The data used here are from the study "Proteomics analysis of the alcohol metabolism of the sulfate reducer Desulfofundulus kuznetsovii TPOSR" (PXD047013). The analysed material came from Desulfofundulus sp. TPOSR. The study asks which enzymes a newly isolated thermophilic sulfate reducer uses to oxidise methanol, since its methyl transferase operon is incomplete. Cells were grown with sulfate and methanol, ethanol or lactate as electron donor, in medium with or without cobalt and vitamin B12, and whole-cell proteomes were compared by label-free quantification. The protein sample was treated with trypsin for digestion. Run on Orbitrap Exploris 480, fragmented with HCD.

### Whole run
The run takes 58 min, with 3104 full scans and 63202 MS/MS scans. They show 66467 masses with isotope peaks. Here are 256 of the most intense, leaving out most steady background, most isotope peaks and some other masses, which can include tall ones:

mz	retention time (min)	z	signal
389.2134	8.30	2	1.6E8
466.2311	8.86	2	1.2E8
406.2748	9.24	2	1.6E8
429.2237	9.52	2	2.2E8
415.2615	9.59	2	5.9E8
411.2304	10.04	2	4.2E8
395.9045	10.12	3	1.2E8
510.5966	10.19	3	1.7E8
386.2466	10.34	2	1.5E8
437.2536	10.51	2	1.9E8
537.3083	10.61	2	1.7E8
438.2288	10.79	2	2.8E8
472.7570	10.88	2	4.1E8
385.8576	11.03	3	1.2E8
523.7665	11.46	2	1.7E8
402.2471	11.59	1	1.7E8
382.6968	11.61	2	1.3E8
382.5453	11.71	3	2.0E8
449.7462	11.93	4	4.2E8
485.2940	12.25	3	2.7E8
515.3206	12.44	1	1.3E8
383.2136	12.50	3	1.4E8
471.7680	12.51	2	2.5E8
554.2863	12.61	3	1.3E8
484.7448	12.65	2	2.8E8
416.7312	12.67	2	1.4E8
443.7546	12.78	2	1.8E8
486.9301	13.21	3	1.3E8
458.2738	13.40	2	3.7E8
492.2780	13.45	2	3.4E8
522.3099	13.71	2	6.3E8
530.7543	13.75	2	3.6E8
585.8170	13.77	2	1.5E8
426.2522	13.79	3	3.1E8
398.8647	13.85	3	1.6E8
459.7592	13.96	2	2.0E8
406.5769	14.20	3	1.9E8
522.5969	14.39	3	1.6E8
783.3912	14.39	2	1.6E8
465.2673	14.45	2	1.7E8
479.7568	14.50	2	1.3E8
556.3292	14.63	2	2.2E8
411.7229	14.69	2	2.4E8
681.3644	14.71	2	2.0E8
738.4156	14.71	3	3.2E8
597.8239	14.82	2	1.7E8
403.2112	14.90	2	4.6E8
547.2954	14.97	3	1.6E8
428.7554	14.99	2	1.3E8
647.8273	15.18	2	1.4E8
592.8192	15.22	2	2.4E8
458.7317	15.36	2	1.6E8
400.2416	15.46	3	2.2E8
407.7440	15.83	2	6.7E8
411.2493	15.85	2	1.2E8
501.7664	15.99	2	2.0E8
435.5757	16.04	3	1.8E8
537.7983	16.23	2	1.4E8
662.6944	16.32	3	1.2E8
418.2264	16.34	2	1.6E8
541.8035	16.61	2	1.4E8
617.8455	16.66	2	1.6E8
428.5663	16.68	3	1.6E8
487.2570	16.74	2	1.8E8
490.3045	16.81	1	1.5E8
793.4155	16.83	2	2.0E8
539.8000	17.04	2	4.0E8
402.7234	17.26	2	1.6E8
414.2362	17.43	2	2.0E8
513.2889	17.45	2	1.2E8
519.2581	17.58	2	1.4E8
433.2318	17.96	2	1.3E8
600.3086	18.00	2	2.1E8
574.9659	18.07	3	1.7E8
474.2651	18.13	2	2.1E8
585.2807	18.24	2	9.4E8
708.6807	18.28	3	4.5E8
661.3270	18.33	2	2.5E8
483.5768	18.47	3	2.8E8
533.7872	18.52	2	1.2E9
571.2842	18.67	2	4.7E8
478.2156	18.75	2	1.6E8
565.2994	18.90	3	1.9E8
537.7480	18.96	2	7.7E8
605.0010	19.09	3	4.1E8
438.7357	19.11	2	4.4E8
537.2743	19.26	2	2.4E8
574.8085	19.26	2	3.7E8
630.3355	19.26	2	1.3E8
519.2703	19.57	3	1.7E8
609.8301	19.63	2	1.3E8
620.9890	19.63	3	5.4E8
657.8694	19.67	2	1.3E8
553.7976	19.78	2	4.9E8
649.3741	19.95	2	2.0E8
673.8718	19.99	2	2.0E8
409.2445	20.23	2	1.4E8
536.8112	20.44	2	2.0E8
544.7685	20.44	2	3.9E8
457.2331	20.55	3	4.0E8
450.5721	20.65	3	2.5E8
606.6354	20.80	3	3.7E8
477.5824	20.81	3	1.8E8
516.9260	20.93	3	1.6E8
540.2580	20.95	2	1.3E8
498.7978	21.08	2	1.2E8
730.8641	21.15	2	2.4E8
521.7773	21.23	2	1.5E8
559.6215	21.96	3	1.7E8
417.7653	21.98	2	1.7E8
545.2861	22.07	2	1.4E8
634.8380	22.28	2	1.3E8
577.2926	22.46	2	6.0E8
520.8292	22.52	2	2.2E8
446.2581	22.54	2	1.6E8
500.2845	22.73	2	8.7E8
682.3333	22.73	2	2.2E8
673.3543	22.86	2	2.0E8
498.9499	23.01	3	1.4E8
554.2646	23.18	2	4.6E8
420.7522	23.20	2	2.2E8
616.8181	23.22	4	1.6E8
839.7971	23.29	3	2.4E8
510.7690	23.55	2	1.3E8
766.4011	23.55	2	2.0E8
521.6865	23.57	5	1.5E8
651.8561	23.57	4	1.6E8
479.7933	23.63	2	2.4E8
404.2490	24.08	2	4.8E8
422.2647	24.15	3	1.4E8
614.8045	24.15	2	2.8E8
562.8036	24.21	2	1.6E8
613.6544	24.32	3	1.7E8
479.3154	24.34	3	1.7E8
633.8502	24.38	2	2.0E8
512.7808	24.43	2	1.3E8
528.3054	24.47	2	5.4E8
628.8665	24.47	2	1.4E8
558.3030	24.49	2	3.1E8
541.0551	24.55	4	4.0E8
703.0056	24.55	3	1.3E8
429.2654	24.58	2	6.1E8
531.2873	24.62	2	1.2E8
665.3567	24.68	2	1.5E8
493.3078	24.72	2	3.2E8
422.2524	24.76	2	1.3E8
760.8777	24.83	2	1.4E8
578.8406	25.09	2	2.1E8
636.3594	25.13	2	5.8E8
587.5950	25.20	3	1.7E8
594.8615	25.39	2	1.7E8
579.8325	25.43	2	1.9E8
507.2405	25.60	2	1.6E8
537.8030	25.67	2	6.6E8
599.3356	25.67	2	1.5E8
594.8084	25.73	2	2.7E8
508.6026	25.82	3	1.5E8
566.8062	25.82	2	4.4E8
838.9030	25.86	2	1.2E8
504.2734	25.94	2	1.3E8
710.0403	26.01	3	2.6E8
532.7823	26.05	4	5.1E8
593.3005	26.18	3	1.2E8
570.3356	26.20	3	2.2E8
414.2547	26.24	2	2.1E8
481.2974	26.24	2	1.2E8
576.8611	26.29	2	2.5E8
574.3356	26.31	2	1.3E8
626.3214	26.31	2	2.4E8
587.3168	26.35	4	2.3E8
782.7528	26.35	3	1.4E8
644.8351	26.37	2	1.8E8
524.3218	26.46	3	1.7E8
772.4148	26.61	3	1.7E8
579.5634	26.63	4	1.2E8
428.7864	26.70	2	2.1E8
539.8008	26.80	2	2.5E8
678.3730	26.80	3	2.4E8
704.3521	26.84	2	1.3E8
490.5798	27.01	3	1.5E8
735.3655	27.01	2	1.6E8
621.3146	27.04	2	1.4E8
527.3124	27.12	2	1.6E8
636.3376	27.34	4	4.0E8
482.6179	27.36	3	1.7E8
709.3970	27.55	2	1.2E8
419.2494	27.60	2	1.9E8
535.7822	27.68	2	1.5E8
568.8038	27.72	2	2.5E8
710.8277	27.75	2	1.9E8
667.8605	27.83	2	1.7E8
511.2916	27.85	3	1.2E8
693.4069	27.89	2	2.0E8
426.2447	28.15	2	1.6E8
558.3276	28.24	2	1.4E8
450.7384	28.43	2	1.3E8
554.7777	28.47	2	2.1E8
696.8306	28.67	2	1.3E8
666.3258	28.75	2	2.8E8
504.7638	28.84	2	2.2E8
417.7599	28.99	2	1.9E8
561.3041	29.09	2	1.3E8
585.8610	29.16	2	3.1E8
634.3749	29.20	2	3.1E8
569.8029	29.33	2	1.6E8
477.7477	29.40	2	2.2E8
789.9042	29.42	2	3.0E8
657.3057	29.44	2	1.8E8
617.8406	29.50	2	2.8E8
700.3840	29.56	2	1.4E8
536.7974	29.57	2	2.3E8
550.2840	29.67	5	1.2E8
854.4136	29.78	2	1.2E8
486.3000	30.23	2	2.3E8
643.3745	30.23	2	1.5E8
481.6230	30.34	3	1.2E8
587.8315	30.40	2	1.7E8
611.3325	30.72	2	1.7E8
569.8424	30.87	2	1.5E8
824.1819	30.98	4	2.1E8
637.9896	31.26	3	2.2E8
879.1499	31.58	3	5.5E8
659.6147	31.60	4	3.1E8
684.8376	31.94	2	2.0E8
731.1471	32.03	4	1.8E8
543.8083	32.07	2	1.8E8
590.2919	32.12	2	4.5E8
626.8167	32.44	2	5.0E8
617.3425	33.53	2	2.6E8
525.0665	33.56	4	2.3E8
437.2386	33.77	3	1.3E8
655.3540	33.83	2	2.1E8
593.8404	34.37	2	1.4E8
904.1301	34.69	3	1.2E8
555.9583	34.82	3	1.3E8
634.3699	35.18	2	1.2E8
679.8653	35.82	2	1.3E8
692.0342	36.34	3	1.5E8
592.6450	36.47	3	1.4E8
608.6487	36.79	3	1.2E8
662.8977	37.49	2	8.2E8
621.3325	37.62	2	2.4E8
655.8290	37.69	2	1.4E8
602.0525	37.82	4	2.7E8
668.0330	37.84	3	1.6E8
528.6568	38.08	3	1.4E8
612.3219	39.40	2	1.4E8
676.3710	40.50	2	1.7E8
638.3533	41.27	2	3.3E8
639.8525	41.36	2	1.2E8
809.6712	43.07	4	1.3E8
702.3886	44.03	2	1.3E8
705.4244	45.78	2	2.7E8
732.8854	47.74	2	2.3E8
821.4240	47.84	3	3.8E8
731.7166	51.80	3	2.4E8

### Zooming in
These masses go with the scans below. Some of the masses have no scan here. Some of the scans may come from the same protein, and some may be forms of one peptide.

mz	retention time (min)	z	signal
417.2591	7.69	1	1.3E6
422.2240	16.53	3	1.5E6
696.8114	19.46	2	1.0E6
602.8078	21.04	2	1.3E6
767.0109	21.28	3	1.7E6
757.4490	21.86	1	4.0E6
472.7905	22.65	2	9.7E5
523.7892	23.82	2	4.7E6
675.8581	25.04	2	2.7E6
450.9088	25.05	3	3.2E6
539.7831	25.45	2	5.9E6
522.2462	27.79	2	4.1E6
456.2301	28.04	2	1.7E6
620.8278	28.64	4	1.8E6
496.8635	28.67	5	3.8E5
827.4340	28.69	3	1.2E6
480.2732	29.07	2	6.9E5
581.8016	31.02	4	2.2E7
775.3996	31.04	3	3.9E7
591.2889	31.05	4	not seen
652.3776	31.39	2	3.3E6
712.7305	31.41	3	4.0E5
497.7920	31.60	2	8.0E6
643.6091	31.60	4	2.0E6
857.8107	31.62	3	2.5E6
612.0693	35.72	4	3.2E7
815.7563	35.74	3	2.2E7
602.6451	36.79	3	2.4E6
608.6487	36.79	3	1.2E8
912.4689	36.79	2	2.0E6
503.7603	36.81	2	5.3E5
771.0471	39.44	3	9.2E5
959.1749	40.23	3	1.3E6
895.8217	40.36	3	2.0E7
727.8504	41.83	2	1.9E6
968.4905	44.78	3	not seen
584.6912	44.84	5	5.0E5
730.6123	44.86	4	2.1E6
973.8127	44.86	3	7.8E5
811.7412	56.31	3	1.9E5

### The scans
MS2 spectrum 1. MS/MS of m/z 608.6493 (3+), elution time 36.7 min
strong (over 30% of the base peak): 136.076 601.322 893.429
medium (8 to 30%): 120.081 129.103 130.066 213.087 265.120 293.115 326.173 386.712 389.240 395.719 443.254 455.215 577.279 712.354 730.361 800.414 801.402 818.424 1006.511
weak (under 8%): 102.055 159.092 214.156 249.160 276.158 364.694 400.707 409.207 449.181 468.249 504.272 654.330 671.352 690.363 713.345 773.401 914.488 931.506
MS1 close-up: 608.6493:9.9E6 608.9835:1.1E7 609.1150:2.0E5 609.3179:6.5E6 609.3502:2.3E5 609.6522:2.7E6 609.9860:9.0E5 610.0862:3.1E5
Best match: QIKDWFIYEPDLEK - 99%
Protein: CO-methylating acetyl-CoA synthase (SAMN02745219_00980, A0A1M6DN89, Desulfofundulus thermosubterraneus)
Explained peaks:
276.16 y2
389.24 y3
504.27 y4
601.32 y5
730.36 y6
893.43 y7
1006.51 y8
671.35 b5
818.42 b6
931.51 b7
129.10 y1-H2O
130.07 y2-NH3^2
712.35 y6-H2O
713.35 y6-NH3
468.25 b4-NH3
654.33 b5-NH3
800.41 b6-H2O
801.40 b6-NH3
400.71 b6-H2O^2
914.49 b7-NH3
214.16 a2
213.09 int. PD
265.12 int. YE-CO
293.12 int. YE
326.17 int. PDL
449.18 int. DWF
455.22 int. EPDL
577.28 int. KDWF
102.06 imm E
120.08 imm F
136.08 imm Y
159.09 imm W

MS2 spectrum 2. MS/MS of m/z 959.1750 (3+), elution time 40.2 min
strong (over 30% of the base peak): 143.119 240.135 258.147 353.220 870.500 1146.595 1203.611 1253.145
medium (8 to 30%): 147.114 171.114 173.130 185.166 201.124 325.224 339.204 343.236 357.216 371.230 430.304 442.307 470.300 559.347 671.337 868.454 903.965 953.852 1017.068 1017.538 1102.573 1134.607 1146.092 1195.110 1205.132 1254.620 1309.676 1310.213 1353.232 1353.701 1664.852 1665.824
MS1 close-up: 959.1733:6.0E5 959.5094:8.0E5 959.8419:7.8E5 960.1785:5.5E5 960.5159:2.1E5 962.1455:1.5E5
Best match: GISLVDSGNLLAATADKDTYPVDEGLIK - 99%
Protein: Methyl-accepting chemotaxis protein (SAMN02745219_00141, A0A1M6AH07, Desulfofundulus thermosubterraneus)
Explained peaks:
147.11 y1
430.30 y4
559.35 y5
870.50 y8
1134.61 y10
1664.85 y15
868.45 y16^2
903.97 y17^2
1102.57 y21^2
1146.09 y22^2
1203.61 y23^2
1253.15 y24^2
1309.68 y25^2
171.11 b2
258.15 b3
371.23 b4
470.30 b5
1195.11 y23-NH3^2
240.14 b3-H2O
353.22 b4-H2O
143.12 a2
343.24 a4
442.31 a5
173.13 int. IS-CO
201.12 int. IS
357.22 int. LAAT
1146.60 y22^2+i

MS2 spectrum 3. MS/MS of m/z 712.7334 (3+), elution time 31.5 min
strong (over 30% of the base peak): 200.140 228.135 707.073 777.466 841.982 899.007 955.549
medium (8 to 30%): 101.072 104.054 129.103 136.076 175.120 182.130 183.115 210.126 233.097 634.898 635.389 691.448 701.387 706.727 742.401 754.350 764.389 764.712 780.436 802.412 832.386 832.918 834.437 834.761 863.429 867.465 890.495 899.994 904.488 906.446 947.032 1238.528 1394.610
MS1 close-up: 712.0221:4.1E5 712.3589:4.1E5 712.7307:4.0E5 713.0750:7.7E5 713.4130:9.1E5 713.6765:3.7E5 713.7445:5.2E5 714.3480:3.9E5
Best match: QAVQLLPLKDYSGATVAYAK - 60%; alternatively another sequence or form - 40%
Protein: Methyl-accepting chemotaxis protein (SAMN02745219_00141, A0A1M6AH07, Desulfofundulus thermosubterraneus), if the peptide is right
Explained peaks:
780.44 y8
867.47 y9
742.40 y14^2
129.10 y1-H2O
200.14 y2-H2O
635.39 b6-H2O
101.07 a1
706.73 p-H2O^3
136.08 imm Y

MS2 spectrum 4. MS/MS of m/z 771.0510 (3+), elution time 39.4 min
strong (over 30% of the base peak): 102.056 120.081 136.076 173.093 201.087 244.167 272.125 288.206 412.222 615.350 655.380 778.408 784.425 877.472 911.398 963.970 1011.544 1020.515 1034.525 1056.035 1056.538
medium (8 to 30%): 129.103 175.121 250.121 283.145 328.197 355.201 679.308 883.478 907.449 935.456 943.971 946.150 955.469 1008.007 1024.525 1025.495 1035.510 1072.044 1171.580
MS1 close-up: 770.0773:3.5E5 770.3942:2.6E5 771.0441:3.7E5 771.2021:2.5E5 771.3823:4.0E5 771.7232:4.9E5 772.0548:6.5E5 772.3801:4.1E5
Best match: AEAINFDQIFEGAVEPGKEPK + a sodium ion in place of a proton (+21.982 Da) (site open) - 40%; alternatively another sequence or form - 60%
Protein: CO-methylating acetyl-CoA synthase (SAMN02745219_00980, A0A1M6DN89, Desulfofundulus thermosubterraneus), if the peptide is right
Explained peaks:
244.17 y2
655.38 y6
328.20 y6^2
784.43 y7
883.48 y8
1011.54 y10
963.97 y17^2
1020.52 y18^2
1056.04 y19^2
201.09 b2
272.13 b3
911.40 b8
129.10 y1-H2O
355.20 y3-H2O
955.47 y17-NH3^2
1025.50 b19-H2O^2
173.09 a2
412.22 int. EPGK
102.06 imm E
120.08 imm F
1056.54 y19^2+i

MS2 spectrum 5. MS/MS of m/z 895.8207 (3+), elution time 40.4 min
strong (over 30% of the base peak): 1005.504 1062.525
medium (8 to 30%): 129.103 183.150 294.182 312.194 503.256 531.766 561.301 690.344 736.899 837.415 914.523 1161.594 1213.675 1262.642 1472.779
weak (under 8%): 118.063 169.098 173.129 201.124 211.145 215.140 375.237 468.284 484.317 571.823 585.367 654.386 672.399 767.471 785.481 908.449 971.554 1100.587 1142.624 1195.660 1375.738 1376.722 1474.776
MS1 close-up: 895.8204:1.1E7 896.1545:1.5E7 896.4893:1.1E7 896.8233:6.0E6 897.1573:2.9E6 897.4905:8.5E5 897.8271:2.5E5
Best match: unidentified

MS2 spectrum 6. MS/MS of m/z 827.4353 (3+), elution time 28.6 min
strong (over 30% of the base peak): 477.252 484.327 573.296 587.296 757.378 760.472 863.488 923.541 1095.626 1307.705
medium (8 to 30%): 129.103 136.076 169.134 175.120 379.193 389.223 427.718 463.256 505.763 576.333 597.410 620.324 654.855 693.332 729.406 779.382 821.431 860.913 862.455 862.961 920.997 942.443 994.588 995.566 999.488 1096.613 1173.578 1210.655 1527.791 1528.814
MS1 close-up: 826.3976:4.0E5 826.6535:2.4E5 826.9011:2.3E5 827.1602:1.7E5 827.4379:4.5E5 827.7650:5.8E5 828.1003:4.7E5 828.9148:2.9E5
Best match: RYGKDHPVGYPDTAYYLPVIR - 99%
Protein: CO-methylating acetyl-CoA synthase (SAMN02745219_00980, A0A1M6DN89, Desulfofundulus thermosubterraneus)
Explained peaks:
175.12 y1
484.33 y4
597.41 y5
760.47 y6
923.54 y7
994.59 y8
1095.63 y9
1210.66 y10
1307.71 y11
1527.79 y13
862.46 y15^2
620.32 b5
757.38 b6
379.19 b6^2
427.72 b7^2
477.25 b8^2
505.76 b9^2
1173.58 b10
587.30 b10^2
693.33 b12^2
779.38 b14^2
860.91 b15^2
942.44 b16^2
821.43 p-H2O^3
136.08 imm Y
862.96 y15^2+i

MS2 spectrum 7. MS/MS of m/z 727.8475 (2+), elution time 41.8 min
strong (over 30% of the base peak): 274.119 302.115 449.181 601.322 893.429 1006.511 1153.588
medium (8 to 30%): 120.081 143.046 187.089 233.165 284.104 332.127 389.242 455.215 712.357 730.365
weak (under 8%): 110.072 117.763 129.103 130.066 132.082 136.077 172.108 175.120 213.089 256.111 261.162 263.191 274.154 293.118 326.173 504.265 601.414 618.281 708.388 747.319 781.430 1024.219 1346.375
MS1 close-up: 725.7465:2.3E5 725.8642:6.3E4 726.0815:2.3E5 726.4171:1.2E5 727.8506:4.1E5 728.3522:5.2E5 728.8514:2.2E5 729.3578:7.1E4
Against scan 1, this peptide measures about 369.25 Da lighter. Shared peaks include scan 1's y3, y4, y5, y6, y7 and y8. Moved by the same mass: that scan's b5 to 302.12 (b2 here), b6 to 449.18 (b3 here).
Best match: DWFIYEPDLEK - 99%
Protein: CO-methylating acetyl-CoA synthase (SAMN02745219_00980, A0A1M6DN89, Desulfofundulus thermosubterraneus)
Explained peaks:
389.24 y3
504.27 y4
601.32 y5
730.37 y6
893.43 y7
1006.51 y8
1153.59 y9
302.12 b2
449.18 b3
129.10 y1-H2O
712.36 y6-H2O
284.10 b2-H2O
274.12 a2
213.09 int. PD
233.17 int. FI-CO
261.16 int. FI
326.17 int. PDL
455.22 int. EPDL
120.08 imm F
136.08 imm Y

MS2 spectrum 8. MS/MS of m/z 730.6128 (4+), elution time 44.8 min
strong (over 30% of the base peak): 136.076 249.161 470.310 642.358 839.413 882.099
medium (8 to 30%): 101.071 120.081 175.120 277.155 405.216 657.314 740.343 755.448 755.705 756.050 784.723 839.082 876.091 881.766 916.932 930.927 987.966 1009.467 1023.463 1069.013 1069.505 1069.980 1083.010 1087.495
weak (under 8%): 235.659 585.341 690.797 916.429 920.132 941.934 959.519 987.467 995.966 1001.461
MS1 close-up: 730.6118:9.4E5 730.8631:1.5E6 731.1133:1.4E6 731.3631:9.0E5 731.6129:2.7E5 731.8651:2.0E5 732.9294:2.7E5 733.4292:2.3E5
Best match: YLQYSPENPLHVPPWTGFIGDPVVR with a calcium ion in place of two protons (+37.947 Da); the site is not settled - 90%
Protein: CO-methylating acetyl-CoA synthase (SAMN02745219_00980, A0A1M6DN89, Desulfofundulus thermosubterraneus)
Explained peaks:
175.12 y1
470.31 y4
235.66 y4^2
585.34 y5
642.36 y6
755.45 y7
959.52 y9
755.71 y20^3
784.72 y21^3
839.08 y22^3
881.77 y23^3
277.16 b2
405.22 b3
690.80 b11^2
740.34 b12^2
1009.47 b17^2
1083.01 b18^2
249.16 a2
101.07 imm Q
120.08 imm F
136.08 imm Y
839.41 y22^3+i
882.10 y23^3+i

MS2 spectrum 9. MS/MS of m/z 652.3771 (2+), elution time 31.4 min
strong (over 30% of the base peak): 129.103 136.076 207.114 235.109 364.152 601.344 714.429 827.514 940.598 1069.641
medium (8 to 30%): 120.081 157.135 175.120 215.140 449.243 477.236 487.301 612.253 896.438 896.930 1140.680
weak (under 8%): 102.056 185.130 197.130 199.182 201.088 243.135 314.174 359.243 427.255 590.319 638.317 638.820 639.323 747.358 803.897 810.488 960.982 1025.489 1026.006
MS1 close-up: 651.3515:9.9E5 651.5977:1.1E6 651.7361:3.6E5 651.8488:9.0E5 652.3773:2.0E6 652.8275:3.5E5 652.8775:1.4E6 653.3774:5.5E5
Best match: YAEILLNQAIR - 99%
Protein: CO-methylating acetyl-CoA synthase (SAMN02745219_00980, A0A1M6DN89, Desulfofundulus thermosubterraneus)
Explained peaks:
175.12 y1
359.24 y3
487.30 y4
601.34 y5
714.43 y6
827.51 y7
940.60 y8
1069.64 y9
1140.68 y10
235.11 b2
364.15 b3
477.24 b4
590.32 b5
810.49 y7-NH3
207.11 a2
449.24 a4
157.14 int. AI-CO
185.13 int. AI
201.09 int. AE
215.14 int. EI-CO
243.14 int. EI
314.17 int. AEI
427.26 int. AEIL
102.06 imm E
136.08 imm Y

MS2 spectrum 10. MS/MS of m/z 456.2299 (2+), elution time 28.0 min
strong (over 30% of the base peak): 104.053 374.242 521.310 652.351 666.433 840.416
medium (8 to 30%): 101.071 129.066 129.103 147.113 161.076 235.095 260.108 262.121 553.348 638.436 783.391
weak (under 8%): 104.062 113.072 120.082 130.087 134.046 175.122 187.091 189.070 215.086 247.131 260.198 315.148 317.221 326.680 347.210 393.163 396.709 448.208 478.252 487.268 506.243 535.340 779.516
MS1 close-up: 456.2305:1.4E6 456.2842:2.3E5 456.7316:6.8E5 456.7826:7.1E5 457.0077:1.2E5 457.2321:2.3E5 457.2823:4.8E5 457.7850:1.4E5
Best match: AGMMFGGIK - 99%
Protein: CO-methylating acetyl-CoA synthase (SAMN02745219_00980, A0A1M6DN89, Desulfofundulus thermosubterraneus)
Explained peaks:
147.11 y1
260.20 y2
317.22 y3
374.24 y4
521.31 y5
652.35 y6
326.68 y6^2
783.39 y7
840.42 y8
129.07 b2
260.11 b3
129.10 y1-H2O
130.09 y1-NH3
101.07 a2
161.08 int. GM-CO
189.07 int. GM
262.12 int. FGG
393.16 int. MFGG
104.05 imm M
120.08 imm F

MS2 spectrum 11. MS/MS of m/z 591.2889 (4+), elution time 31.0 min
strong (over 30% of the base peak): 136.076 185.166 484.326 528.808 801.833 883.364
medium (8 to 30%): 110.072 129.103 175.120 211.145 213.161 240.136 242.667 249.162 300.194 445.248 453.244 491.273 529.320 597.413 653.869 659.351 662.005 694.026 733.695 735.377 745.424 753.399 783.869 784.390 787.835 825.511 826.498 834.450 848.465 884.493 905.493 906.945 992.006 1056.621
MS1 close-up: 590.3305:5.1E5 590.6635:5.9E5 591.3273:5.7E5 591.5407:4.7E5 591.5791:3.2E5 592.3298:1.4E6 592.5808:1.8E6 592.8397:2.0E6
Best match: YGKDHPVGYPDTAYYLPVIR plus a calcium ion in place of two protons (+37.947 Da), site not determined - 40%; alternatively another sequence or form - 60%
Protein: CO-methylating acetyl-CoA synthase (SAMN02745219_00980, A0A1M6DN89, Desulfofundulus thermosubterraneus), if the peptide is right
Explained peaks:
175.12 y1
484.33 y4
242.67 y4^2
597.41 y5
733.70 y19^3
801.83 b14^2
883.36 b15^2
110.07 imm H
136.08 imm Y

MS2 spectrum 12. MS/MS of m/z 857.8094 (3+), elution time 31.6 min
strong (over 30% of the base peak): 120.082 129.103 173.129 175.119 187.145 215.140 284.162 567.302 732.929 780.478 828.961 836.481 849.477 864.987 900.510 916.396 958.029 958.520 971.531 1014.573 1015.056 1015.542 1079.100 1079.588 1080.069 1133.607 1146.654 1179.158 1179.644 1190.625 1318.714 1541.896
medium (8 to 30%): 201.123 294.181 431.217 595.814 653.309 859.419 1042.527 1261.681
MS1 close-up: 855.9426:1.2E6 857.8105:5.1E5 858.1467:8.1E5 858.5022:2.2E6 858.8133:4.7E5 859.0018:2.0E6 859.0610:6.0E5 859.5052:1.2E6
Best match: no confident match

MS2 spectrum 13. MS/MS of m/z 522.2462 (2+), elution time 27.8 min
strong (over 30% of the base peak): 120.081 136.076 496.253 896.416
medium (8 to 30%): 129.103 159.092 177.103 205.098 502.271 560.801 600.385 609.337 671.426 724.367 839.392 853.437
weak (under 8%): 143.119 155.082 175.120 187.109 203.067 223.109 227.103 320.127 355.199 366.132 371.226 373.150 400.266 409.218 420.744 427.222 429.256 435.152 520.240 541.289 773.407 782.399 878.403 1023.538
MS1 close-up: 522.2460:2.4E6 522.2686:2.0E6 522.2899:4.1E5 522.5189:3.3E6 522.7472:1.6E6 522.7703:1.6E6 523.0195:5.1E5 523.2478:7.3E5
Best match: FGDDLSSFR - 99%
Protein: Methyl-accepting chemotaxis protein (SAMN02745219_00141, A0A1M6AH07, Desulfofundulus thermosubterraneus)
Explained peaks:
175.12 y1
409.22 y3
496.25 y4
609.34 y5
724.37 y6
839.39 y7
896.42 y8
205.10 b2
320.13 b3
435.15 b4
878.40 y8-H2O
177.10 a2
120.08 imm F

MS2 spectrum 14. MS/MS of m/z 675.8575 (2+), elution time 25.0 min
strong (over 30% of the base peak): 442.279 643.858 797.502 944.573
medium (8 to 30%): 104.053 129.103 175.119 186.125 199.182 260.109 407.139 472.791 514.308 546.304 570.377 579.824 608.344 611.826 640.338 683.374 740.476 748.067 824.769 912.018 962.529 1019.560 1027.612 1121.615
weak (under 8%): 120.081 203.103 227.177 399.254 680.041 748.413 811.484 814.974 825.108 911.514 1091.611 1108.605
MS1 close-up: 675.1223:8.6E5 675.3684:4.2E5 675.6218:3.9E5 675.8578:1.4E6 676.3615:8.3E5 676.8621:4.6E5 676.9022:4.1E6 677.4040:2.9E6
Against scan 10, the neutral mass is about 439.26 Da heavier. The peaks in common include scan 10's b3. Moved by the same mass, divided by the ion's charge: that scan's y6 to 1091.61 (y10 here), y6^2 to 546.30 (y10^2 here).
Best match: AGMM[+15.9949]FGGIKPGLR - 99%
Protein: CO-methylating acetyl-CoA synthase (SAMN02745219_00980, A0A1M6DN89, Desulfofundulus thermosubterraneus)
Explained peaks:
175.12 y1
442.28 y4
570.38 y5
740.48 y7
797.50 y8
399.25 y8^2
944.57 y9
472.79 y9^2
1091.61 y10
546.30 y10^2
611.83 y11^2
640.34 y12^2
260.11 b3
407.14 b4
1027.61 y10-CH4SO
514.31 y10-CH4SO^2
579.82 y11-CH4SO^2
643.86 p-CH4SO^2
104.05 imm M
120.08 imm F

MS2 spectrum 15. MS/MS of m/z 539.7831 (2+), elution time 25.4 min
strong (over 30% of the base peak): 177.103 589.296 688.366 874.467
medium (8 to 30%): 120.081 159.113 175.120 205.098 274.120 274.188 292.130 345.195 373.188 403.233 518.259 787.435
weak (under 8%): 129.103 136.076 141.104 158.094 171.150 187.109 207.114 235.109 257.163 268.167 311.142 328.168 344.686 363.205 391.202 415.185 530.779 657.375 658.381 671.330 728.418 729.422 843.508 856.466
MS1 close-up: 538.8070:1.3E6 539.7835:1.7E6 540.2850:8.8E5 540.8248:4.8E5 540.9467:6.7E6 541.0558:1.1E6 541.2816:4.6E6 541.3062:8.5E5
Best match: GFSVVAN[+0.9840]EVR - 99%
Protein: Methyl-accepting chemotaxis protein (SAMN02745219_00141, A0A1M6AH07, Desulfofundulus thermosubterraneus)
Explained peaks:
175.12 y1
274.19 y2
403.23 y3
518.26 y4
589.30 y5
688.37 y6
344.69 y6^2
787.44 y7
874.47 y8
205.10 b2
292.13 b3
391.20 b4
158.09 y1-NH3
257.16 y2-NH3
274.12 b3-H2O
373.19 b4-H2O
177.10 a2
363.21 a4
530.78 p-H2O^2
159.11 int. SV-CO
187.11 int. SV
207.11 int. FS-CO
235.11 int. FS
415.19 int. VAN[+0.9840]E
120.08 imm F

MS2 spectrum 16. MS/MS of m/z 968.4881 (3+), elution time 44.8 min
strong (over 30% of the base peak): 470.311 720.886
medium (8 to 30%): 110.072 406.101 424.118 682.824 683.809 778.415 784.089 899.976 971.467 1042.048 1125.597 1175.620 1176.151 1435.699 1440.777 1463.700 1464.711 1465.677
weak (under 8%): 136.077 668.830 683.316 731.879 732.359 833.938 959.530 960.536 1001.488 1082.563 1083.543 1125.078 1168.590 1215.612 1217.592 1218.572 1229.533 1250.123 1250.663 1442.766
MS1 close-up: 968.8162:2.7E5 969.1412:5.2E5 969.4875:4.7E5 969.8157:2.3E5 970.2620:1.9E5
Best match: YLQYSPENPLHVPPWTGFIGDPVVR with a sodium ion in place of a proton (+21.982 Da); the site is not settled - 40%; alternatively another sequence or form - 60%
Protein: CO-methylating acetyl-CoA synthase (SAMN02745219_00980, A0A1M6DN89, Desulfofundulus thermosubterraneus), if the peptide is right
Explained peaks:
470.31 y4
959.53 y9
1440.78 y13
720.89 y13^2
1125.08 y20^2
1168.59 y21^2
1250.12 y22^2
682.82 b11^2
1463.70 b12
732.36 b12^2
1001.49 b17^2
1217.59 b21^2
1435.70 a12
110.07 imm H
136.08 imm Y
960.54 y9+i
1464.71 b12+i

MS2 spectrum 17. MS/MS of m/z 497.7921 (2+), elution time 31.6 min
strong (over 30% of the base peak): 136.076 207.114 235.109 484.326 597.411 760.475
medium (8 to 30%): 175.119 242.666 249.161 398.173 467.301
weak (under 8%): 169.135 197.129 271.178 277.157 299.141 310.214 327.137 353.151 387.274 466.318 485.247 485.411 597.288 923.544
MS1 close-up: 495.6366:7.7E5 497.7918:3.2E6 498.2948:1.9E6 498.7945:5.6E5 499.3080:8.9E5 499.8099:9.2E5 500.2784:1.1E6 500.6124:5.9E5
Compared with scan 6, the neutral mass is about 1485.71 Da lighter. Shared peaks include that scan's y1, y4, y5, y6 and y7.
Best match: AYYLPVIR - 99%
Protein: CO-methylating acetyl-CoA synthase (SAMN02745219_00980, A0A1M6DN89, Desulfofundulus thermosubterraneus)
Explained peaks:
175.12 y1
387.27 y3
484.33 y4
242.67 y4^2
597.41 y5
760.48 y6
923.54 y7
235.11 b2
398.17 b3
271.18 y2-NH3
466.32 y4-H2O
467.30 y4-NH3
207.11 a2
169.14 int. PV-CO
197.13 int. PV
249.16 int. YL-CO
277.16 int. YL
299.14 int. YY-CO
310.21 int. LPV
327.14 int. YY
136.08 imm Y

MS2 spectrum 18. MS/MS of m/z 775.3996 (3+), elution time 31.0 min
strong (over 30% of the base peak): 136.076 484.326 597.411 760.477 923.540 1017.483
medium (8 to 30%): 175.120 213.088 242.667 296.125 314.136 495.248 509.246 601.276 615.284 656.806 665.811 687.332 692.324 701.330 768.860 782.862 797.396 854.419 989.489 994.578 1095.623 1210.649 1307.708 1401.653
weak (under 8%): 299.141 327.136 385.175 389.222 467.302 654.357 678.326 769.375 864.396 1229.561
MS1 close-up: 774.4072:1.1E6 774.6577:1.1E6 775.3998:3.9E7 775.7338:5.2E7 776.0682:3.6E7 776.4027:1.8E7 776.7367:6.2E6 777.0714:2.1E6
Against scan 6, this peptide measures about 156.11 Da lighter. The peaks in common include scan 6's y4, y5, y6, y7, y8, y9, y10 and y11. Moved by the same mass, divided by the ion's charge: that scan's b6 to 601.28 (b5 here), b10 to 1017.48 (b9 here), b10^2 to 509.25 (b9^2 here), b12^2 to 615.28 (b11^2 here), b14^2 to 701.33 (b13^2 here).
Best match: YGKDHPVGYPDTAYYLPVIR - 99%
Protein: CO-methylating acetyl-CoA synthase (SAMN02745219_00980, A0A1M6DN89, Desulfofundulus thermosubterraneus)
Explained peaks:
175.12 y1
484.33 y4
242.67 y4^2
597.41 y5
760.48 y6
923.54 y7
994.58 y8
1095.62 y9
1210.65 y10
1307.71 y11
654.36 y11^2
601.28 b5
797.40 b7
854.42 b8
1017.48 b9
509.25 b9^2
1229.56 b11
615.28 b11^2
665.81 b12^2
1401.65 b13
701.33 b13^2
782.86 b14^2
864.40 b15^2
467.30 y4-NH3
656.81 b12-H2O^2
692.32 b13-H2O^2
989.49 a9
213.09 int. PD
296.13 int. PDT-H2O
299.14 int. YY-CO
314.14 int. PDT
327.14 int. YY
385.18 int. PDTA
136.08 imm Y

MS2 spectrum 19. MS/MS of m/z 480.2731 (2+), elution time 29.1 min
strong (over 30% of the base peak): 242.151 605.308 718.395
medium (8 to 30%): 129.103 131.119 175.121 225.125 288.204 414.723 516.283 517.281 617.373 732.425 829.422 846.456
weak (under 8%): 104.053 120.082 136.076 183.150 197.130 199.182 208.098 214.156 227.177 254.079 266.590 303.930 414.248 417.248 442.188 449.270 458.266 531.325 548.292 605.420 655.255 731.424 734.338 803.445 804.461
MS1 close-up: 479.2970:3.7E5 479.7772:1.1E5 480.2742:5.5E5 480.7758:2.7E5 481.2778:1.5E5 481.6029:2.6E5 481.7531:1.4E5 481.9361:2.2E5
Best match: IQLGMELR - 99%
Protein: CO-methylating acetyl-CoA synthase (SAMN02745219_00980, A0A1M6DN89, Desulfofundulus thermosubterraneus)
Explained peaks:
175.12 y1
288.20 y2
417.25 y3
548.29 y4
605.31 y5
718.40 y6
846.46 y7
242.15 b2
829.42 y7-NH3
414.72 y7-H2O^2
225.13 b2-NH3
214.16 a2
104.05 imm M

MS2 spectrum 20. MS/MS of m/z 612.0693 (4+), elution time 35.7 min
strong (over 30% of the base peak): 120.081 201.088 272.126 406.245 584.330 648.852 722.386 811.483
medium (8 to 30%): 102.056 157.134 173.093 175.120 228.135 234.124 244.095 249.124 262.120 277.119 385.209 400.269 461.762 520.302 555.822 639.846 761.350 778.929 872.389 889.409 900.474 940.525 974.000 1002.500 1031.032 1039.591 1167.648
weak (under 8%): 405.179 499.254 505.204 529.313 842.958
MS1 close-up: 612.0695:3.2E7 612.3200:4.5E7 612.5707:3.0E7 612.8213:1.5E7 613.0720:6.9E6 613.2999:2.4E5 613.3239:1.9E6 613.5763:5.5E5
Best match: AEAINFDQIFEGAVEPGKEPKR - 99%
Protein: CO-methylating acetyl-CoA synthase (SAMN02745219_00980, A0A1M6DN89, Desulfofundulus thermosubterraneus)
Explained peaks:
175.12 y1
400.27 y3
529.31 y4
811.48 y7
406.25 y7^2
940.53 y8
1039.59 y9
520.30 y9^2
555.82 y10^2
1167.65 y11
584.33 y11^2
648.85 y12^2
722.39 y13^2
778.93 y14^2
842.96 y15^2
900.47 y16^2
974.00 y17^2
1031.03 y18^2
201.09 b2
272.13 b3
385.21 b4
499.25 b5
761.35 b7
889.41 b8
1002.50 b9
461.76 y8-H2O^2
639.85 y12-H2O^2
872.39 b8-NH3
173.09 a2
228.14 int. IN
234.12 int. NF-CO
244.10 int. DQ
249.12 int. FE-CO
262.12 int. NF
277.12 int. FE
405.18 int. FEGA
505.20 int. NFDQ
102.06 imm E
120.08 imm F

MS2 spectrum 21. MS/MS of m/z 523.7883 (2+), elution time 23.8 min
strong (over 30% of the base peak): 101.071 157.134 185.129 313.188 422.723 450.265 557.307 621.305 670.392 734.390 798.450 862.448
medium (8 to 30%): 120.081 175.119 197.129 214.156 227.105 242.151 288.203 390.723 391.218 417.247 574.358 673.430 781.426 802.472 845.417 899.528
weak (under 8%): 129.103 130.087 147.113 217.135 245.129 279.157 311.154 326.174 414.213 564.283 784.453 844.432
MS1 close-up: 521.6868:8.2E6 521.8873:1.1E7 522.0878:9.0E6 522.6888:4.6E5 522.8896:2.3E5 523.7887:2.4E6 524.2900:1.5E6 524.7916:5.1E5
Relative to scan 19, the neutral mass is about 87.03 Da heavier. The peaks in common include scan 19's y1, y2 and y3.
Best match: AIQLGM[+15.9949]ELR - 99%
Protein: CO-methylating acetyl-CoA synthase (SAMN02745219_00980, A0A1M6DN89, Desulfofundulus thermosubterraneus)
Explained peaks:
175.12 y1
288.20 y2
417.25 y3
564.28 y4
621.31 y5
311.15 y5^2
734.39 y6
862.45 y7
185.13 b2
313.19 b3
557.31 y5-CH4SO
279.16 y5-CH4SO^2
670.39 y6-CH4SO
798.45 y7-CH4SO
844.43 y7-H2O
845.42 y7-NH3
422.72 y7-H2O^2
157.13 a2
214.16 int. IQ-CO
242.15 int. IQ
101.07 imm Q
Probable co-eluting peptide: FPEVVQTVK (2+, m/z 523.80): y1 147.11, b2 245.13, y5 574.36, y6 673.43, y7 802.47, y8 899.53

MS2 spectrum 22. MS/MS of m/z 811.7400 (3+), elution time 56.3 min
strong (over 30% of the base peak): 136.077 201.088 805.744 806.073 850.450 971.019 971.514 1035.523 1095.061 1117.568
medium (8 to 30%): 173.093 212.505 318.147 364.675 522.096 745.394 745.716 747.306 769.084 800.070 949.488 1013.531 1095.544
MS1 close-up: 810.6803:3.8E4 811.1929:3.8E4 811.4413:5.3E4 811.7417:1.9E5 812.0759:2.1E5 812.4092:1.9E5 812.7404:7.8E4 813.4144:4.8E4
Best match: unknown

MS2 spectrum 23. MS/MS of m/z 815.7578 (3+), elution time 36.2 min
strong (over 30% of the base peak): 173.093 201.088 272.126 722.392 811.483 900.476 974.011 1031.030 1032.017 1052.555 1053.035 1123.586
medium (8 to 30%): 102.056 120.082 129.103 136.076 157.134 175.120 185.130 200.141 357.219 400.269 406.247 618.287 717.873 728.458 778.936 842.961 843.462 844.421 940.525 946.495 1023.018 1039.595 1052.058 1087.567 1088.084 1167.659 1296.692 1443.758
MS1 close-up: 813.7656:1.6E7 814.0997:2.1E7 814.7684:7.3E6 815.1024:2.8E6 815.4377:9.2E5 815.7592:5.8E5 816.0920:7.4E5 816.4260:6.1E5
The same neutral mass as scan 20, in a different charge state and at about the same time. The peaks in common include that scan's y9, y11, y13^2, y14^2, y15^2, y16^2, y17^2 and y18^2.
Best match: AEAINFDQIFEGAVEPGKEPKR - 99%
Protein: CO-methylating acetyl-CoA synthase (SAMN02745219_00980, A0A1M6DN89, Desulfofundulus thermosubterraneus)
Explained peaks:
175.12 y1
400.27 y3
811.48 y7
406.25 y7^2
940.53 y8
1039.60 y9
1167.66 y11
1296.69 y12
1443.76 y13
722.39 y13^2
778.94 y14^2
842.96 y15^2
900.48 y16^2
974.01 y17^2
1031.03 y18^2
1087.57 y19^2
201.09 b2
272.13 b3
173.09 a2
157.13 int. AI-CO
185.13 int. AI
102.06 imm E
120.08 imm F
843.46 y15^2+i

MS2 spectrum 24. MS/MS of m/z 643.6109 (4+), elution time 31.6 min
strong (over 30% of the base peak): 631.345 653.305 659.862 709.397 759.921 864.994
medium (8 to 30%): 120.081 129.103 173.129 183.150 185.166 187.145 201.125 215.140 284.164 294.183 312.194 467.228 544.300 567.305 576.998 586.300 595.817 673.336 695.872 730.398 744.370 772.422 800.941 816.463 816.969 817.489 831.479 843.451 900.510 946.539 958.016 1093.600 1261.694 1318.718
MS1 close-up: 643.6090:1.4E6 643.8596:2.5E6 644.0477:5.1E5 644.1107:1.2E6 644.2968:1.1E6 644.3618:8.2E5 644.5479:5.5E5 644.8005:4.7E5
Best match: no peptide assigned

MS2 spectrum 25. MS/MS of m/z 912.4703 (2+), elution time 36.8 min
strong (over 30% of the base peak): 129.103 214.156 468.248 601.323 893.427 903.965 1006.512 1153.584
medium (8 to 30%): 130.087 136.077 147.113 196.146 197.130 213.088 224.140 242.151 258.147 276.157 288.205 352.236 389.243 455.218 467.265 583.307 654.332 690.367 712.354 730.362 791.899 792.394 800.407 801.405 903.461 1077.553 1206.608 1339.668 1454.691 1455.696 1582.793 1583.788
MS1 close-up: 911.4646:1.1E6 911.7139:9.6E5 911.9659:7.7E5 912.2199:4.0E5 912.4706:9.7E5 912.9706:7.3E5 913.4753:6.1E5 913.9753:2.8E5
The same neutral mass as scan 1, at another charge and at about the same time. Shared peaks include that scan's y2, y3, y5, y6, y7 and y8.
Best match: QIKDWFIYEPDLEK - 99%
Protein: CO-methylating acetyl-CoA synthase (SAMN02745219_00980, A0A1M6DN89, Desulfofundulus thermosubterraneus)
Explained peaks:
147.11 y1
276.16 y2
389.24 y3
601.32 y5
730.36 y6
893.43 y7
1006.51 y8
1153.58 y9
1339.67 y10
1454.69 y11
1582.79 y12
791.90 y12^2
242.15 b2
129.10 y1-H2O
130.09 y1-NH3
258.15 y2-H2O
583.31 y5-H2O
712.35 y6-H2O
224.14 b2-H2O
352.24 b3-H2O
467.27 b4-H2O
468.25 b4-NH3
654.33 b5-NH3
800.41 b6-H2O
801.41 b6-NH3
1077.55 b8-NH3
214.16 a2
903.46 p-H2O^2
903.97 p-NH3^2
213.09 int. PD
455.22 int. EPDL
136.08 imm Y
792.39 y12^2+i
1455.70 y11+i
1583.79 y12+i

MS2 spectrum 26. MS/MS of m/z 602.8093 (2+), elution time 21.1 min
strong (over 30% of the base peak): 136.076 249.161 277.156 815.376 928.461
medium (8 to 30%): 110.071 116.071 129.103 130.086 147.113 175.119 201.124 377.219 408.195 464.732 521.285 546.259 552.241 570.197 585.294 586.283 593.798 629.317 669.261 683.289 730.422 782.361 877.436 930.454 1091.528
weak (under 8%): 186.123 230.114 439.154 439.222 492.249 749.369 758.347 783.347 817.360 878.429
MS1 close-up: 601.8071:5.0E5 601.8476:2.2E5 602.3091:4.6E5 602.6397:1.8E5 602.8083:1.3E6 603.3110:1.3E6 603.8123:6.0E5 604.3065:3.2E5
Best match: LYLGEHDMVK - 99%
Protein: CO-methylating acetyl-CoA synthase (SAMN02745219_00980, A0A1M6DN89, Desulfofundulus thermosubterraneus)
Explained peaks:
147.11 y1
377.22 y3
492.25 y4
629.32 y5
758.35 y6
815.38 y7
408.20 y7^2
928.46 y8
464.73 y8^2
1091.53 y9
546.26 y9^2
277.16 b2
129.10 y1-H2O
130.09 y1-NH3
249.16 a2
593.80 p-H2O^2
110.07 imm H
136.08 imm Y

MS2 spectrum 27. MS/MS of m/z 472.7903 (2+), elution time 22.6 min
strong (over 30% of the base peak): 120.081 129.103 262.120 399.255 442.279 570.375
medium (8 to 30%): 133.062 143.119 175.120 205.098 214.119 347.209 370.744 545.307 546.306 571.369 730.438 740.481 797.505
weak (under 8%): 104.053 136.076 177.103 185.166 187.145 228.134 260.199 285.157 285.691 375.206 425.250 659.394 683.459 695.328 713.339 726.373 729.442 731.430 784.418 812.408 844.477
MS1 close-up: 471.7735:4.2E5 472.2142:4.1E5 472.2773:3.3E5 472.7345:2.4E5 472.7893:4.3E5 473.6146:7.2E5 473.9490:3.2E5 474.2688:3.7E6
Relative to scan 14, the neutral mass is about 406.13 Da lighter. Recurring here: scan 14's y1, y4, y5, y7, y8 and y8^2.
Best match: FGGIKPGLR - 99%
Protein: CO-methylating acetyl-CoA synthase (SAMN02745219_00980, A0A1M6DN89, Desulfofundulus thermosubterraneus)
Explained peaks:
175.12 y1
442.28 y4
570.38 y5
285.69 y5^2
683.46 y6
740.48 y7
370.74 y7^2
797.51 y8
399.26 y8^2
205.10 b2
262.12 b3
375.21 b4
425.25 y4-NH3
177.10 a2
347.21 a4
228.13 int. GGI
120.08 imm F

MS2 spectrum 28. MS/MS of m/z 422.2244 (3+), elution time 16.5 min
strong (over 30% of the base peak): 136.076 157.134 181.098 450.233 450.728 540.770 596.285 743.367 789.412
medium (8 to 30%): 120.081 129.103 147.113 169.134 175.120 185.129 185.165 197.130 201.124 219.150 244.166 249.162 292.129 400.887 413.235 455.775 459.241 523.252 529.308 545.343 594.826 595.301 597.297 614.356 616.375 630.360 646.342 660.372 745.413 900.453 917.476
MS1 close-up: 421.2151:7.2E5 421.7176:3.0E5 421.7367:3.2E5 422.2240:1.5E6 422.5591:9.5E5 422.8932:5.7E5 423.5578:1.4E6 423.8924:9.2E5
Best match: ALYQEDRD[+14.0157]LK - 65%; alternatively ALYQEDR[+14.0157]DLK - 20%; alternatively another sequence or form - 15%
Protein: 2Fe-2S iron-sulfur cluster binding domain-containing protein (GFC01_00605, A0A6N7IMA9, Desulfofundulus thermobenzoicus)
Explained peaks for the first candidate:
147.11 y1
545.34 y4
660.37 y5
789.41 y6
917.48 y7
459.24 y7^2
540.77 y8^2
185.13 b2
129.10 y1-H2O
900.45 y7-NH3
450.23 y7-H2O^2
450.73 y7-NH3^2
157.13 a2
292.13 int. YQ
136.08 imm Y

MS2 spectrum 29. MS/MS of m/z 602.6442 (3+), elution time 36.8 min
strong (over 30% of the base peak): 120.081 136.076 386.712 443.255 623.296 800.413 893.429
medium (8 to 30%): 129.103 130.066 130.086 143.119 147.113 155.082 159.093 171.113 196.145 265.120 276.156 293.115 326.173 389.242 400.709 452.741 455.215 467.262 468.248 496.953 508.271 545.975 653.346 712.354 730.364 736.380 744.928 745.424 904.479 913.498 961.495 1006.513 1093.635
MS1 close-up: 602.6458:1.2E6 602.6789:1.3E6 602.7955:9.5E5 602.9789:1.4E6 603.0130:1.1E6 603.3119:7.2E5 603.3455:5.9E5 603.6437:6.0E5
Against scan 25, this peptide measures about 18.02 Da lighter. Recurring here: scan 25's y1, y2, y3, y6, y7 and y8.
Best match: QIKD[-18.0106]WFIYEPDLEK - 75%; alternatively another sequence or form - 25%
Protein: CO-methylating acetyl-CoA synthase (SAMN02745219_00980, A0A1M6DN89, Desulfofundulus thermosubterraneus), if the peptide is right
Explained peaks:
147.11 y1
276.16 y2
389.24 y3
730.36 y6
893.43 y7
1006.51 y8
467.26 b4
653.35 b5
800.41 b6
400.71 b6^2
913.50 b7
129.10 y1-H2O
130.09 y1-NH3
712.35 y6-H2O
265.12 int. YE-CO
293.12 int. YE
326.17 int. PDL
455.22 int. EPDL
120.08 imm F
136.08 imm Y
159.09 imm W

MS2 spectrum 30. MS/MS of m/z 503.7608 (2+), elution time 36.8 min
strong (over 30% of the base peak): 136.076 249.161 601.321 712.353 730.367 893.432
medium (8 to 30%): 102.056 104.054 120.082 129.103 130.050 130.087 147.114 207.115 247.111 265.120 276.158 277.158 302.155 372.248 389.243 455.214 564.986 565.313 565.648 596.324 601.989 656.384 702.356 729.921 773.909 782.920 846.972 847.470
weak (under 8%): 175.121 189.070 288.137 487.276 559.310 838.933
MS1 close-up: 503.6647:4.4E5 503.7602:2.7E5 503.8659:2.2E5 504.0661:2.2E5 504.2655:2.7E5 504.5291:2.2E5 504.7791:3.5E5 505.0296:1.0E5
Compared with scan 7, this peptide measures about 448.17 Da lighter. Shared peaks include that scan's y3, y5, y6 and y7.
Best match: IYEPDLEK - 99%
Protein: CO-methylating acetyl-CoA synthase (SAMN02745219_00980, A0A1M6DN89, Desulfofundulus thermosubterraneus)
Explained peaks:
147.11 y1
276.16 y2
389.24 y3
601.32 y5
730.37 y6
893.43 y7
277.16 b2
129.10 y1-H2O
130.09 y1-NH3
712.35 y6-H2O
249.16 a2
455.21 int. EPDL
102.06 imm E
136.08 imm Y

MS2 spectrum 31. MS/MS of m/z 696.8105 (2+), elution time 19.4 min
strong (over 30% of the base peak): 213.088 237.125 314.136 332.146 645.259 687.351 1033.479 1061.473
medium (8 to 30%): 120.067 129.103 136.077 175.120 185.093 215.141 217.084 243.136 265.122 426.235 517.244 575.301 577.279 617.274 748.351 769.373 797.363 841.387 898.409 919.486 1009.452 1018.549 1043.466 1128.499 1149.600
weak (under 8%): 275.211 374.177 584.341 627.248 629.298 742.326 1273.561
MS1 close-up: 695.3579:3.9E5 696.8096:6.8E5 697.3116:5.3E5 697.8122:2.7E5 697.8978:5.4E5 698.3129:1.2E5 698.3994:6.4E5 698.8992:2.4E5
Best match: TYGADHPVGYPDT - 99%
Protein: a variant or close relative of CO-methylating acetyl-CoA synthase (SAMN02745219_00980, A0A1M6DN89, Desulfofundulus thermosubterraneus)
Explained peaks:
120.07 y1
332.15 y3
748.35 y7
1128.50 y11
265.12 b2
645.26 b6
742.33 b7
841.39 b8
898.41 b9
1061.47 b10
1273.56 b12
217.08 y2-H2O
314.14 y3-H2O
627.25 b6-H2O
1043.47 b10-H2O
237.13 a2
617.27 a6
1033.48 a10
185.09 int. PD-CO
213.09 int. PD
629.30 int. PVGYPD
136.08 imm Y

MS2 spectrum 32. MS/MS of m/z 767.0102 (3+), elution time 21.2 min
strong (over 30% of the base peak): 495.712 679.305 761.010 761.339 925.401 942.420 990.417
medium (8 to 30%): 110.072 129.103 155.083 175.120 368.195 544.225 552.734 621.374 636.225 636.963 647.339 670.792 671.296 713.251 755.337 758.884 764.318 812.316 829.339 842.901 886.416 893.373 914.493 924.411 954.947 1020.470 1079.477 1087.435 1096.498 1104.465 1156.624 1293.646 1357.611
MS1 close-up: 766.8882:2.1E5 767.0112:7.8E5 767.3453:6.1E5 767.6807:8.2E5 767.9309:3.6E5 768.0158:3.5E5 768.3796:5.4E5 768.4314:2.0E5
Best match: not identified

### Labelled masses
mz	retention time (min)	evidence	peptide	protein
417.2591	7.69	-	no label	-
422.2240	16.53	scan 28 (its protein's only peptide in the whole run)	ALYQEDRD[+14.0157]LK (site uncertain)	2Fe-2S iron-sulfur cluster binding domain-containing protein (A0A6N7IMA9) (rests on one peptide)
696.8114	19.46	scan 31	TYGADHPVGYPDT	a variant or close relative of CO-methylating acetyl-CoA synthase (A0A1M6DN89)
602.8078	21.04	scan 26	LYLGEHDMVK	CO-methylating acetyl-CoA synthase (A0A1M6DN89)
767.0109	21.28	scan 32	no label	-
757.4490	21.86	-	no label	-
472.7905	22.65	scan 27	FGGIKPGLR	CO-methylating acetyl-CoA synthase (A0A1M6DN89)
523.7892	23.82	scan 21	AIQLGM[+15.9949]ELR	CO-methylating acetyl-CoA synthase (A0A1M6DN89)
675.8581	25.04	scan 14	AGMM[+15.9949]FGGIKPGLR	CO-methylating acetyl-CoA synthase (A0A1M6DN89)
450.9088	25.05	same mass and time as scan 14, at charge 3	AGMM[+15.9949]FGGIKPGLR	CO-methylating acetyl-CoA synthase (A0A1M6DN89)
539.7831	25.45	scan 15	GFSVVAN[+0.9840]EVR	Methyl-accepting chemotaxis protein (A0A1M6AH07)
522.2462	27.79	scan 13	FGDDLSSFR	Methyl-accepting chemotaxis protein (A0A1M6AH07)
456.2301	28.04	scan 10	AGMMFGGIK	CO-methylating acetyl-CoA synthase (A0A1M6DN89)
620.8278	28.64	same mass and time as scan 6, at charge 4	RYGKDHPVGYPDTAYYLPVIR	CO-methylating acetyl-CoA synthase (A0A1M6DN89)
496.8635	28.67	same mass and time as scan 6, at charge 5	RYGKDHPVGYPDTAYYLPVIR	CO-methylating acetyl-CoA synthase (A0A1M6DN89)
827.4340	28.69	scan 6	RYGKDHPVGYPDTAYYLPVIR	CO-methylating acetyl-CoA synthase (A0A1M6DN89)
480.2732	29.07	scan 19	IQLGMELR	CO-methylating acetyl-CoA synthase (A0A1M6DN89)
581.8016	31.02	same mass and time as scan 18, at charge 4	YGKDHPVGYPDTAYYLPVIR	CO-methylating acetyl-CoA synthase (A0A1M6DN89)
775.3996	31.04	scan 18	YGKDHPVGYPDTAYYLPVIR	CO-methylating acetyl-CoA synthase (A0A1M6DN89)
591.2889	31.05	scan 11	YGKDHPVGYPDTAYYLPVIR plus a calcium ion in place of two protons (+37.947 Da), site not determined (only a guess)	CO-methylating acetyl-CoA synthase (A0A1M6DN89), if the peptide is right
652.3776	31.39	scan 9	YAEILLNQAIR	CO-methylating acetyl-CoA synthase (A0A1M6DN89)
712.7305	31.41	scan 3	QAVQLLPLKDYSGATVAYAK (uncertain)	Methyl-accepting chemotaxis protein (A0A1M6AH07), if the peptide is right
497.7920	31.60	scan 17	AYYLPVIR	CO-methylating acetyl-CoA synthase (A0A1M6DN89)
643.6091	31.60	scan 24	no label	-
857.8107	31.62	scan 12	no label	-
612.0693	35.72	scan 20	AEAINFDQIFEGAVEPGKEPKR	CO-methylating acetyl-CoA synthase (A0A1M6DN89)
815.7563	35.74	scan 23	AEAINFDQIFEGAVEPGKEPKR	CO-methylating acetyl-CoA synthase (A0A1M6DN89)
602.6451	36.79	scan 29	QIKD[-18.0106]WFIYEPDLEK (uncertain)	CO-methylating acetyl-CoA synthase (A0A1M6DN89), if the peptide is right
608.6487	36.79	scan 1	QIKDWFIYEPDLEK	CO-methylating acetyl-CoA synthase (A0A1M6DN89)
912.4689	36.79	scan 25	QIKDWFIYEPDLEK	CO-methylating acetyl-CoA synthase (A0A1M6DN89)
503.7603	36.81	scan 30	IYEPDLEK	CO-methylating acetyl-CoA synthase (A0A1M6DN89)
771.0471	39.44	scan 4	AEAINFDQIFEGAVEPGKEPK and a sodium ion in place of a proton (+21.982 Da), position not fixed by the fragments (only a guess)	CO-methylating acetyl-CoA synthase (A0A1M6DN89), if the peptide is right
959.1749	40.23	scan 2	GISLVDSGNLLAATADKDTYPVDEGLIK	Methyl-accepting chemotaxis protein (A0A1M6AH07)
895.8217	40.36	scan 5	no label	-
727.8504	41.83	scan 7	DWFIYEPDLEK	CO-methylating acetyl-CoA synthase (A0A1M6DN89)
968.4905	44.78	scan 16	YLQYSPENPLHVPPWTGFIGDPVVR and a sodium ion in place of a proton (+21.982 Da), position not fixed by the fragments (only a guess)	CO-methylating acetyl-CoA synthase (A0A1M6DN89), if the peptide is right
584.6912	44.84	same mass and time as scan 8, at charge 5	YLQYSPENPLHVPPWTGFIGDPVVR with a calcium ion in place of two protons (+37.947 Da) (unlocalised)	CO-methylating acetyl-CoA synthase (A0A1M6DN89)
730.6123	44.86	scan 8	YLQYSPENPLHVPPWTGFIGDPVVR plus a calcium ion in place of two protons (+37.947 Da), site not determined	CO-methylating acetyl-CoA synthase (A0A1M6DN89)
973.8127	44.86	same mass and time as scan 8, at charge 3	YLQYSPENPLHVPPWTGFIGDPVVR and a calcium ion in place of two protons (+37.947 Da), position not fixed by the fragments	CO-methylating acetyl-CoA synthase (A0A1M6DN89)
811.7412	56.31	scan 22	no label	-

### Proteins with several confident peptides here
- Scans 1, 6, 7, 8, 9, 10, 14, 17, 18, 19, 20, 21, 23, 25, 26, 27, 30 and 31: 16 peptides of CO-methylating acetyl-CoA synthase (SAMN02745219_00980, A0A1M6DN89, Desulfofundulus thermosubterraneus) or of its close relatives. Scans 4, 11, 16 and 29 may belong here too.
- Scans 2, 13 and 15: 3 peptides of Methyl-accepting chemotaxis protein (SAMN02745219_00141, A0A1M6AH07, Desulfofundulus thermosubterraneus). These scans cover residues 128-136, 208-235 and 497-506 of its 627 residues. Scan 3 may belong here too.